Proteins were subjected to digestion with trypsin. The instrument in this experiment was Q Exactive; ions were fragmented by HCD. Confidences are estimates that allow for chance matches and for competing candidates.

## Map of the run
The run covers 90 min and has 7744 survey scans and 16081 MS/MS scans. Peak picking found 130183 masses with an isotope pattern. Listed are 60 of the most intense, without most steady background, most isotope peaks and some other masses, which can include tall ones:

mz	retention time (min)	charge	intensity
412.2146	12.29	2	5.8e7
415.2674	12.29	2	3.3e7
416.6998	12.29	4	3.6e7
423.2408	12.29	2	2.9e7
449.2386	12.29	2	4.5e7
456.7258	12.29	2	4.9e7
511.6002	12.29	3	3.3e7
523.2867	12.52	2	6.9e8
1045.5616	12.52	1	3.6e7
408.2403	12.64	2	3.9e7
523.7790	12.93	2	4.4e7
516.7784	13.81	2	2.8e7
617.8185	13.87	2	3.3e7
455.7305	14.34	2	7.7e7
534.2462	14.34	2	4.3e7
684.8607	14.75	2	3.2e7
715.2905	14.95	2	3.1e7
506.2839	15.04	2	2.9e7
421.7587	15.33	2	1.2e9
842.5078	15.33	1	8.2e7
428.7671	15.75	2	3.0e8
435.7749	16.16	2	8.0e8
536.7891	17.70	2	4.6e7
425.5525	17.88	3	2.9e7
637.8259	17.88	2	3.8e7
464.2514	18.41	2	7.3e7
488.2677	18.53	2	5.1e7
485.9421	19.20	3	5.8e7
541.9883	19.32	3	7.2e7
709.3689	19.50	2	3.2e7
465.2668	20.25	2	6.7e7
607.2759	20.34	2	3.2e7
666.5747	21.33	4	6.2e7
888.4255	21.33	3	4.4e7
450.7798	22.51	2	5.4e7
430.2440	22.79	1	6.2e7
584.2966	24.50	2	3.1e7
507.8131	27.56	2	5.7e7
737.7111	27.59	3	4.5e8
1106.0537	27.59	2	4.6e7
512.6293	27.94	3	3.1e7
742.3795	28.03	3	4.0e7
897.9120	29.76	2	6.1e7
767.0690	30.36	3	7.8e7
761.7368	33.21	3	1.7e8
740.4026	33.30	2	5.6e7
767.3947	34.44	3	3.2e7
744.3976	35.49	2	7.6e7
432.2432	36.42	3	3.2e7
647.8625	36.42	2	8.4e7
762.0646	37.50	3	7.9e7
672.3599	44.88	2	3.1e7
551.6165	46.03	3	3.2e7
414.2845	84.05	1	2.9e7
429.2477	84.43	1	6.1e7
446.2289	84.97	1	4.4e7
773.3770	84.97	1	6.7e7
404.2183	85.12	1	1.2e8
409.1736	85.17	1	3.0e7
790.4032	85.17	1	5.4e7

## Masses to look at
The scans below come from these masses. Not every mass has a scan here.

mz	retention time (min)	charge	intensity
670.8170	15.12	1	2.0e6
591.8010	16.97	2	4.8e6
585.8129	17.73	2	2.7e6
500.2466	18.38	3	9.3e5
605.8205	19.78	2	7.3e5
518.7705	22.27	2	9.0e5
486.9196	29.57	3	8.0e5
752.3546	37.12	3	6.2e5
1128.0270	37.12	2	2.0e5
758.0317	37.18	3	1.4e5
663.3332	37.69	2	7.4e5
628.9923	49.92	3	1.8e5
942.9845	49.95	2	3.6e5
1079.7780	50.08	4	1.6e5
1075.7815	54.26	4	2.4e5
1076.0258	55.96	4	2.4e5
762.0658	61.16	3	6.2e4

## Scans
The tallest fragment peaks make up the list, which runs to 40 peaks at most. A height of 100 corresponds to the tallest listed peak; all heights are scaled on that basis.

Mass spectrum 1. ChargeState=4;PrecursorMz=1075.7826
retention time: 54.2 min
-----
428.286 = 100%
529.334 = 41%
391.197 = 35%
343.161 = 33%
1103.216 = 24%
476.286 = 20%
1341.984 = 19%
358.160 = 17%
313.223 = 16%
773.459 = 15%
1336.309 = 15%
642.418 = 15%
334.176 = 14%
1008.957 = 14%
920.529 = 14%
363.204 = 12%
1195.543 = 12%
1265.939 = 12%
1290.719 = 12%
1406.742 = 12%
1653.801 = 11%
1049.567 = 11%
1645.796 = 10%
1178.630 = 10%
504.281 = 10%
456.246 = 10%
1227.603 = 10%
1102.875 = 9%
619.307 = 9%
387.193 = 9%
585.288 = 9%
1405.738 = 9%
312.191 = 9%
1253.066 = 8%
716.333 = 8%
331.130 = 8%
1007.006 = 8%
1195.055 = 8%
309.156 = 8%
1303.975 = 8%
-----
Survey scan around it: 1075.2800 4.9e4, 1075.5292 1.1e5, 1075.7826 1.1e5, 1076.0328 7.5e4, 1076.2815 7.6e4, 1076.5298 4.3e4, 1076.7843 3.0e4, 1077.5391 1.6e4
Ion assignments:
428.286	y(4)
529.334	y(5) +T
642.418	y(6) +I
773.459	y(7) +M
920.529	y(8) +F
1049.567	y(9) +E
1290.719	y(11) +IQ
1405.738	y(12) +D
1007.006	y(18)²⁺
1653.801	y(30)²⁺
1102.875	y(30)³⁺
334.176	b(3) +YLG
391.197	b(4) +G
504.281	b(5) +I
619.307	b(6) +D
313.223	y(3)-H2O
363.204	a(4)
476.286	a(5)
312.191	internal-ITP
343.161	internal-GGID
358.160	internal-DLE
1103.216	y(30)³⁺ iso1
1406.742	y(12) iso1
Top candidate: YLGGIDLEMPQTFHNVINGGEHADNGIDIQEFMITPIAK as its M+2 isotope, probability 0.65 / YLGGIDLEMPQTFHNVINGGEHADNGIDIQEFMITPLAK as its M+2 isotope, probability 0.15 / YLGGIDLEMPQTFHNVIN(deam)GGEHADNGIDIQEFMITPIAK as its M+1 isotope, probability 0.05

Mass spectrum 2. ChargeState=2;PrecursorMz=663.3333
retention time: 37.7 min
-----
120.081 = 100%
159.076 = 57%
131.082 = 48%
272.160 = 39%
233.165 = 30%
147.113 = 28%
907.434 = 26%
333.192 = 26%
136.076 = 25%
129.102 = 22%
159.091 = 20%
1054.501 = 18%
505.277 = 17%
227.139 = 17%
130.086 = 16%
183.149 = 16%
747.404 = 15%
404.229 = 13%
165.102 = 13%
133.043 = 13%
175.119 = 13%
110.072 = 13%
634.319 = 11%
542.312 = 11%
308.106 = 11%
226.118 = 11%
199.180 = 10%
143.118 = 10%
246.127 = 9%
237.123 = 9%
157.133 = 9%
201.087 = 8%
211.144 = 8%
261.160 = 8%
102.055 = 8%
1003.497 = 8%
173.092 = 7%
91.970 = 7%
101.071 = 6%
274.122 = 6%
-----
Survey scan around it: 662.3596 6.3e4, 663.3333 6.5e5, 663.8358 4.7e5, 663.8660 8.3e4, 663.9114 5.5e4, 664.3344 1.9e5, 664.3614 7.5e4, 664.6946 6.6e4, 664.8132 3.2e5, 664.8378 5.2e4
Ion assignments:
147.113	y(1) +K
333.192	y(2) +W
404.229	y(3) +A
505.277	y(4) +T
634.319	y(5) +E
747.404	y(6) +L
907.434	y(7) +C(cam)
1054.501	y(8) +F
159.076	b(2) +SA
272.160	b(3) +L
129.102	y(1)-H2O
130.086	y(1)-NH3
131.082	a(2)
173.092	internal-TA
233.165	internal-LF-CO
246.127	internal-C(cam)L-CO
261.160	internal-LF
274.122	internal-C(cam)L
308.106	internal-FC(cam)
102.055	Imm-E
120.081	Imm-F
133.043	Imm-C(cam)
159.091	Imm-W
Top candidate: SALFC(cam)LETAWK, probability 0.99

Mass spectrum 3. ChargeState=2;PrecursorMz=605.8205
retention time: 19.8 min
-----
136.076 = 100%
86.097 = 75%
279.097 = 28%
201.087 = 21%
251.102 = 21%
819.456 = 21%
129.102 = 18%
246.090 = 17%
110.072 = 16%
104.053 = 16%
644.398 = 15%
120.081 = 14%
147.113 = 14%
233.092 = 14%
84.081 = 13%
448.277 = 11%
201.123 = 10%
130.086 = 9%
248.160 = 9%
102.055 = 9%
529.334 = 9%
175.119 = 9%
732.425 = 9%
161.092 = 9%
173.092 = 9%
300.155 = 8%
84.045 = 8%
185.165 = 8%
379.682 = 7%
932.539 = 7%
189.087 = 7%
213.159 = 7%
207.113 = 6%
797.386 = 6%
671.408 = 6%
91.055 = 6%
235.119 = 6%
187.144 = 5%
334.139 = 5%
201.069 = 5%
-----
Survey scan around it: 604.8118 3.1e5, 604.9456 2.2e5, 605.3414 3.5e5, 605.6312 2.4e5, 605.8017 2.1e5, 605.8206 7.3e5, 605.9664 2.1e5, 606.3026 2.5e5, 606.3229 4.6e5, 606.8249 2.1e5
Ion assignments:
147.113	y(1) +K
448.277	y(4) +STL
732.425	y(7) +ANV
819.456	y(8) +S
932.539	y(9) +I
279.097	b(2) +YD
129.102	y(1)-H2O
130.086	y(1)-NH3
529.334	y(5)-H2O
251.102	a(2)
161.092	internal-ST-CO
189.087	internal-ST
201.123	internal-IS
84.081	Imm-K-NH3
86.097	Imm-L/I
136.076	Imm-Y
Top candidate: YDISANVSTLK, probability 0.99

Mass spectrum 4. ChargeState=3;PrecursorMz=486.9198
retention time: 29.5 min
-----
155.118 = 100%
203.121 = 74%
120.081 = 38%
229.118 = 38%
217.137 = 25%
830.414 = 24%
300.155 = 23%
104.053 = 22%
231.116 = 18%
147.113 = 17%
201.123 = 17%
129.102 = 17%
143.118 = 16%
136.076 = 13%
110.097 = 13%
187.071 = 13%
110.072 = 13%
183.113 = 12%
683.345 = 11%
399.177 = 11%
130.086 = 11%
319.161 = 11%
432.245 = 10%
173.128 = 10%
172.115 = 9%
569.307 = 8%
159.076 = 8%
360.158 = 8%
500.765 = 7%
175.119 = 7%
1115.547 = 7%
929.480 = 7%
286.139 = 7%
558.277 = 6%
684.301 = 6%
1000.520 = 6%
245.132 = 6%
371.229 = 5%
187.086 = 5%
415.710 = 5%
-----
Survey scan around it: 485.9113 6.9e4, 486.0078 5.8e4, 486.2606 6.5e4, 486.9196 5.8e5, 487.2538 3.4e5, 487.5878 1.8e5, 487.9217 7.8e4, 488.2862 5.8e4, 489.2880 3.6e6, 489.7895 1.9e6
Ion assignments:
147.113	y(1) +K
319.161	y(3) +GD
432.245	y(4) +L
569.307	y(5) +H
683.345	y(6) +N
830.414	y(7) +F
415.710	y(7)²⁺
929.480	y(8) +V
1000.520	y(9) +A
500.765	y(9)²⁺
1115.547	y(10) +D
558.277	y(10)²⁺
231.116	b(2) +VM
129.102	y(1)-H2O
130.086	y(1)-NH3
203.121	a(2)
159.076	internal-DA-CO
187.071	internal-DA
201.123	internal-LD-CO
217.137	internal-ML-CO
229.118	internal-LD
245.132	internal-ML
286.139	internal-DAV
300.155	internal-LDA
360.158	internal-MLD
399.177	internal-FNH
104.053	Imm-M
110.072	Imm-H
120.081	Imm-F
Top candidate: VMLDAVFNHLGDK, probability 0.99

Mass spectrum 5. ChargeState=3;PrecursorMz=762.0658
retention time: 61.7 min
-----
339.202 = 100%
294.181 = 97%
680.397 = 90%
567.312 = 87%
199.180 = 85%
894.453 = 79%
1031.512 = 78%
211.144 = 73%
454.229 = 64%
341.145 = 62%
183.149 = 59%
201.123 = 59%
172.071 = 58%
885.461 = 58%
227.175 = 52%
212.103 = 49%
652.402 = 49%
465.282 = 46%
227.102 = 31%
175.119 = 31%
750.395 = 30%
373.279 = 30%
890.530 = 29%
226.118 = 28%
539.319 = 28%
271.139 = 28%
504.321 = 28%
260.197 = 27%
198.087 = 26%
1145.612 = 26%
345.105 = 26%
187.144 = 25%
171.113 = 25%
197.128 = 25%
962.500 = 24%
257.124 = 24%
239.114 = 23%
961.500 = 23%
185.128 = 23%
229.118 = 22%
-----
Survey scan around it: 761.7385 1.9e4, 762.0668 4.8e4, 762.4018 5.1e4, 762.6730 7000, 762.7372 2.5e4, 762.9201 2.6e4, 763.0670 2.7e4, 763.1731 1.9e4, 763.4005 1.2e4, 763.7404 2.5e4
Ion assignments: nothing assigned
Top candidate: unassigned

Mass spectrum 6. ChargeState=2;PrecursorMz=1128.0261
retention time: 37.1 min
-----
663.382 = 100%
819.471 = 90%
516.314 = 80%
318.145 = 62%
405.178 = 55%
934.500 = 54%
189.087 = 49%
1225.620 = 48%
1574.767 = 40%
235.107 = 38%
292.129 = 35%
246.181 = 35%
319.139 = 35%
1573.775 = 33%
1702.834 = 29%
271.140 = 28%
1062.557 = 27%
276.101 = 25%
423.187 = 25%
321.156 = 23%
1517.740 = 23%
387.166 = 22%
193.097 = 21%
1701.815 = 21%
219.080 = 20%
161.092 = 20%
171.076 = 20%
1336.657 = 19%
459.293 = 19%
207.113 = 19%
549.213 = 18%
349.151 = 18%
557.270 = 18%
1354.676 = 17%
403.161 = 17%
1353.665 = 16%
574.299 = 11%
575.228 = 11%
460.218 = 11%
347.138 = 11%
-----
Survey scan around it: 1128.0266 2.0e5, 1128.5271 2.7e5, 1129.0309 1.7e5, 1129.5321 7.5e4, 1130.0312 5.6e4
Ion assignments:
246.181	y(2) +VK
459.293	y(4) +NV
516.314	y(5) +G
663.382	y(6) +F
819.471	y(8) +GV
934.500	y(9) +D
1062.557	y(10) +Q
1225.620	y(11) +Y
1573.775	y(14) +GYQ
1701.815	y(16) +GA
189.087	b(2) +ST
423.187	b(4) +FS
1336.657	y(12)-NH3
171.076	b(2)-H2O
318.145	b(3)-H2O
405.178	b(4)-H2O
161.092	a(2)
207.113	internal-FS-CO
219.080	internal-SM
235.107	internal-FS
271.140	internal-GNV
276.101	internal-SMG
292.129	internal-YQ
319.139	internal-FGN
347.138	internal-SMGA
349.151	internal-GYQ
1574.767	y(14) iso1
Top candidate: STFSMGAGYQYQDGVFGNVVK, probability 0.99

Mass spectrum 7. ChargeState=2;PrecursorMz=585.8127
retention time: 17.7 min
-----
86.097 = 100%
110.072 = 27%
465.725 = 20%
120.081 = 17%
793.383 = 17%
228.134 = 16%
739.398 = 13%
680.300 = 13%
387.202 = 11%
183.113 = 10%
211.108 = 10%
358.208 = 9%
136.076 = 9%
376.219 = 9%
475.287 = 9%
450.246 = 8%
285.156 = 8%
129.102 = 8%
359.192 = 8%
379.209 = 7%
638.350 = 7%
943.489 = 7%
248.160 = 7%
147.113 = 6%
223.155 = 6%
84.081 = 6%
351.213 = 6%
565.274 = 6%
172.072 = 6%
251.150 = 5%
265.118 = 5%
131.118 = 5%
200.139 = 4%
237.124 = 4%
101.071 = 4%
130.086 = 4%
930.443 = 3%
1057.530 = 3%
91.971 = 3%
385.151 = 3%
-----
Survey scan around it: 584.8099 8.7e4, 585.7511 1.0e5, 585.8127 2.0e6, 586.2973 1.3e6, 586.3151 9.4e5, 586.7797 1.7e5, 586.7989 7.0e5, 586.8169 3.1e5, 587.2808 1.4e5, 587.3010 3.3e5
Ion assignments:
147.113	y(1) +K
248.160	y(2) +T
376.219	y(3) +Q
475.287	y(4) +V
638.350	y(5) +Y
739.398	y(6) +T
943.489	y(8) +GF
1057.530	y(9) +N
228.134	b(2) +IN
285.156	b(3) +G
129.102	y(1)-H2O
130.086	y(1)-NH3
358.208	y(3)-H2O
359.192	y(3)-NH3
211.108	b(2)-NH3
200.139	a(2)
172.072	internal-NG
237.124	internal-TY-CO
265.118	internal-TY
84.081	Imm-K-NH3
86.097	Imm-L/I
101.071	Imm-Q
120.081	Imm-F
136.076	Imm-Y
Top candidate: INGFTYVQTK, probability 0.99

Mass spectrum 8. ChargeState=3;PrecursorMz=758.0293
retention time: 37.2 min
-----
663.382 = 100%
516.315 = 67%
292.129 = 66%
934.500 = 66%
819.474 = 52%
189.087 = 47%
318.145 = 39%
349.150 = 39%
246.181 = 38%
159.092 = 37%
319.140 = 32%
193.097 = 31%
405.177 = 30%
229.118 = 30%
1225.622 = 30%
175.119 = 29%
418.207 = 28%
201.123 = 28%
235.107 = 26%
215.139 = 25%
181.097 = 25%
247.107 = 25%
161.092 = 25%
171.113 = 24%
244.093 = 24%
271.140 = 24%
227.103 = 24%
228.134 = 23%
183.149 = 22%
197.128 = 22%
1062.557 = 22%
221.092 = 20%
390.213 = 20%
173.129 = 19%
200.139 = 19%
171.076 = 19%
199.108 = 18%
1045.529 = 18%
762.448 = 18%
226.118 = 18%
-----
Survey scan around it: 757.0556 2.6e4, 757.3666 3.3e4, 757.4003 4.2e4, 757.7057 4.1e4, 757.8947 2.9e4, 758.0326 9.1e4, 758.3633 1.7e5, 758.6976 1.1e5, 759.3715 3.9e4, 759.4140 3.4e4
Ion assignments:
246.181	y(2) +VK
173.129	y(3)²⁺ +V
516.315	y(5) +GN
663.382	y(6) +F
762.448	y(7) +V
819.474	y(8) +G
934.500	y(9) +D
1062.557	y(10) +Q
1225.622	y(11) +Y
189.087	b(2) +ST
1045.529	y(10)-NH3
171.076	b(2)-H2O
318.145	b(3)-H2O
405.177	b(4)-H2O
161.092	a(2)
193.097	internal-GY-CO
221.092	internal-GY
235.107	internal-FS
244.093	internal-QD
271.140	internal-GNV
292.129	internal-YQ
319.140	internal-FGN
349.150	internal-GYQ
418.207	internal-VFGN
Top candidate: STFSM(ox)GAGYQYQDGVFGNVVK as its M+1 isotope, probability 0.90

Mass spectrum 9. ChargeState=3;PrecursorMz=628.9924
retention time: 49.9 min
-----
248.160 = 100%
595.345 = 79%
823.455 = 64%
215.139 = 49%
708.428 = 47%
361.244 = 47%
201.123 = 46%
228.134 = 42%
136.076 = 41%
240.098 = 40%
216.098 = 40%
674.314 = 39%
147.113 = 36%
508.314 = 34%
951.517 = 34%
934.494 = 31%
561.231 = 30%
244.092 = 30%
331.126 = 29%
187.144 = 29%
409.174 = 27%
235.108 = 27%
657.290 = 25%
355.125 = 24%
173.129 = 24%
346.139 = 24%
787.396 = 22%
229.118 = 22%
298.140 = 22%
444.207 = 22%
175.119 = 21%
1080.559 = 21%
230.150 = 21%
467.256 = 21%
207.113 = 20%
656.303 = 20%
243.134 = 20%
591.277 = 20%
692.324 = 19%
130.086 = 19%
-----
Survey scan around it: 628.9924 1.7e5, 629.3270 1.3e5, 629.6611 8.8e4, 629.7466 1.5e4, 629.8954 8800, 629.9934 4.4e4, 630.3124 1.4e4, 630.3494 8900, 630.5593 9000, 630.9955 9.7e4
Ion assignments:
147.113	y(1) +K
248.160	y(2) +T
361.244	y(3) +I
508.314	y(4) +F
595.345	y(5) +S
708.428	y(6) +L
823.455	y(7) +D
951.517	y(8) +Q
1080.559	y(9) +E
228.134	b(2) +IN
444.207	b(4) +TD
591.277	b(5) +F
692.324	b(6) +T
130.086	y(1)-NH3
230.150	y(2)-H2O
934.494	y(8)-NH3
467.256	y(8)-H2O²⁺
674.314	b(6)-H2O
787.396	b(7)-H2O
173.129	internal-LS-CO
187.144	internal-TL-CO
201.123	internal-LS
207.113	internal-SF-CO
215.139	internal-TL
216.098	internal-NT
229.118	internal-DL
235.108	internal-SF
243.134	internal-LE
244.092	internal-QD
331.126	internal-NTD
Top candidate: INTDFTLEQDLSFITK, probability 0.99

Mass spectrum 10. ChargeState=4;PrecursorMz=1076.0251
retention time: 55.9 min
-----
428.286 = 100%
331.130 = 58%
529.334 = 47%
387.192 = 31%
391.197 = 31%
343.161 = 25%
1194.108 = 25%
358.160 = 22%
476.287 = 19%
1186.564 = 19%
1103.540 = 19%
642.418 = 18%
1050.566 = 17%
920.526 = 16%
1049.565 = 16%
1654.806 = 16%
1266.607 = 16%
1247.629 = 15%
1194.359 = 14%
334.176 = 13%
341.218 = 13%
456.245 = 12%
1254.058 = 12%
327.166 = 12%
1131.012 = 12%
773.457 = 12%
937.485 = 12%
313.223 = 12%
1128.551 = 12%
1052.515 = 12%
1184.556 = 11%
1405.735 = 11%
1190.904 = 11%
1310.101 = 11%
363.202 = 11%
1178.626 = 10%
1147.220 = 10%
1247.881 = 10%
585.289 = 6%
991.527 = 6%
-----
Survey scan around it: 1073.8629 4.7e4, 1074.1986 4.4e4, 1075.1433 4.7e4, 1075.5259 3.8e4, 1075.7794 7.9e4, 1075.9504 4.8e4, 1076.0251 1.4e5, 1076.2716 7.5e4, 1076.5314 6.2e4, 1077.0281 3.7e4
Ion assignments:
428.286	y(4)
529.334	y(5) +T
642.418	y(6) +I
773.457	y(7) +M
920.526	y(8) +F
1049.565	y(9) +E
1405.735	y(12) +DIQ
1128.551	y(21)²⁺
334.176	b(3) +YLG
391.197	b(4) +G
313.223	y(3)-H2O
363.202	a(4)
327.166	internal-PQT
341.218	internal-LGGI
343.161	internal-GGID
358.160	internal-DLE
1050.566	y(9) iso1
Top candidate: YLGGIDLEMPQTFHNVIN(deam)GGEHADNGIDIQEFMITPIAK as its M+2 isotope, probability 0.65 / YLGGIDLEMPQTFHN(deam)VINGGEHADNGIDIQEFMITPIAK as its M+2 isotope, probability 0.10 / YLGGIDLEMPQTFHNVINGGEHADN(deam)GIDIQEFMITPIAK as its M+2 isotope, probability 0.05

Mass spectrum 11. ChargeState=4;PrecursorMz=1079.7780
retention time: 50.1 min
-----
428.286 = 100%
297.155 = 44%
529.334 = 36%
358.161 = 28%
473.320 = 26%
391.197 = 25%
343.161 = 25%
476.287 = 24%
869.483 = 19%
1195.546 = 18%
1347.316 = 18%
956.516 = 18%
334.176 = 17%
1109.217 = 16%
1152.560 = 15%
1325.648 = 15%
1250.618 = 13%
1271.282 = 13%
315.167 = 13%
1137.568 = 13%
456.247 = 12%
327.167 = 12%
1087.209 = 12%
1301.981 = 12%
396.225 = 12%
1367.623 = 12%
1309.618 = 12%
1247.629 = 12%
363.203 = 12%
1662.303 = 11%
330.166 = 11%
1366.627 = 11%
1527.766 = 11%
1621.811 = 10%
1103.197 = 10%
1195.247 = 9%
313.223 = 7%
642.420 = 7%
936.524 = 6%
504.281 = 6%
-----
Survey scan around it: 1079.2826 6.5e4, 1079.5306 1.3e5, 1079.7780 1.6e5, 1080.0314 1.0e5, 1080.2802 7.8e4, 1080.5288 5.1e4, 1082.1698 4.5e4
Ion assignments:
428.286	y(4)
529.334	y(5) +T
642.420	y(6) +I
936.524	y(8) +FM(ox)
1250.618	y(23)²⁺
1662.303	y(30)²⁺
1271.282	y(34)³⁺
334.176	b(3) +YLG
391.197	b(4) +G
504.281	b(5) +I
313.223	y(3)-H2O
363.203	a(4)
476.287	a(5)
327.167	internal-PQT
343.161	internal-GGID
358.161	internal-DLE
Top candidate: YLGGIDLEMPQTFHNVIN(deam)GGEHADNGIDIQEFM(ox)ITPIAK as its M+1 isotope, probability 0.40 / YLGGIDLEMPQTFHNVINGGEHADN(deam)GIDIQEFM(ox)ITPIAK as its M+1 isotope, probability 0.40

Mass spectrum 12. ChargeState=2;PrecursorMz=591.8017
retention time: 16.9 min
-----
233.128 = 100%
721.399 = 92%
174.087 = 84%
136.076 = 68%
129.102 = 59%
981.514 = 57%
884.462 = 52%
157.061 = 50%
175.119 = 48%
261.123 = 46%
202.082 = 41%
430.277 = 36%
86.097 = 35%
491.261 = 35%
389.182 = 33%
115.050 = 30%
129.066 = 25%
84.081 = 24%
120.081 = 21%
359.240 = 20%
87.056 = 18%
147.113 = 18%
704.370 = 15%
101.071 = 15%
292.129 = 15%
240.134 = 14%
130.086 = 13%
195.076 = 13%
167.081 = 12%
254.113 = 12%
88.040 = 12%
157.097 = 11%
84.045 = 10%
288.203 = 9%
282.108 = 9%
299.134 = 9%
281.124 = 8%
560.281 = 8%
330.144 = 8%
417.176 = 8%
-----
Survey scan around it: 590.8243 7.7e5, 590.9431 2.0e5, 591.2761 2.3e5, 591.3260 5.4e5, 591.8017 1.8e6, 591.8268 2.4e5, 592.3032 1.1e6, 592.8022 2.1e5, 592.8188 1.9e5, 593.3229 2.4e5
Ion assignments:
175.119	y(1) +R
288.203	y(2) +L
359.240	y(3) +A
430.277	y(4) +A
721.399	y(6) +QY
884.462	y(7) +Y
981.514	y(8) +P
491.261	y(8)²⁺
202.082	b(2) +NS
299.134	b(3) +P
704.370	y(6)-NH3
281.124	b(3)-H2O
282.108	b(3)-NH3
87.056	a(1)
174.087	a(2)
233.128	internal-PY-CO
261.123	internal-PY
292.129	internal-YQ
389.182	internal-PYQ
84.045	Imm-Q-NH3
86.097	Imm-L/I
101.071	Imm-Q
136.076	Imm-Y
Top candidate: NSPYQYAALR, probability 0.99

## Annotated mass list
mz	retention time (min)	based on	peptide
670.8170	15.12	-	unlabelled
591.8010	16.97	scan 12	NSPYQYAALR
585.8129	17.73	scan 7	INGFTYVQTK
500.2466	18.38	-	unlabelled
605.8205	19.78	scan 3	YDISANVSTLK
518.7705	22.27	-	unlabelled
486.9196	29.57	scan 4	VMLDAVFNHLGDK
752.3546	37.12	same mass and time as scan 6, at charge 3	STFSMGAGYQYQDGVFGNVVK
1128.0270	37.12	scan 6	STFSMGAGYQYQDGVFGNVVK
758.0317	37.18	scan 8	STFSM(ox)GAGYQYQDGVFGNVVK as its M+1 isotope
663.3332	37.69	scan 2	SALFC(cam)LETAWK
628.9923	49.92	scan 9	INTDFTLEQDLSFITK
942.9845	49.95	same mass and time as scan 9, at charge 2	INTDFTLEQDLSFITK
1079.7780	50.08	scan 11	YLGGIDLEMPQTFHNVIN(deam)GGEHADNGIDIQEFM(ox)ITPIAK as its M+1 isotope (only a guess)
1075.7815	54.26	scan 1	YLGGIDLEMPQTFHNVINGGEHADNGIDIQEFMITPIAK as its M+2 isotope (I or L uncertain)
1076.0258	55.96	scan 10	YLGGIDLEMPQTFHNVIN(deam)GGEHADNGIDIQEFMITPIAK as its M+2 isotope (uncertain)
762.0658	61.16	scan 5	unlabelled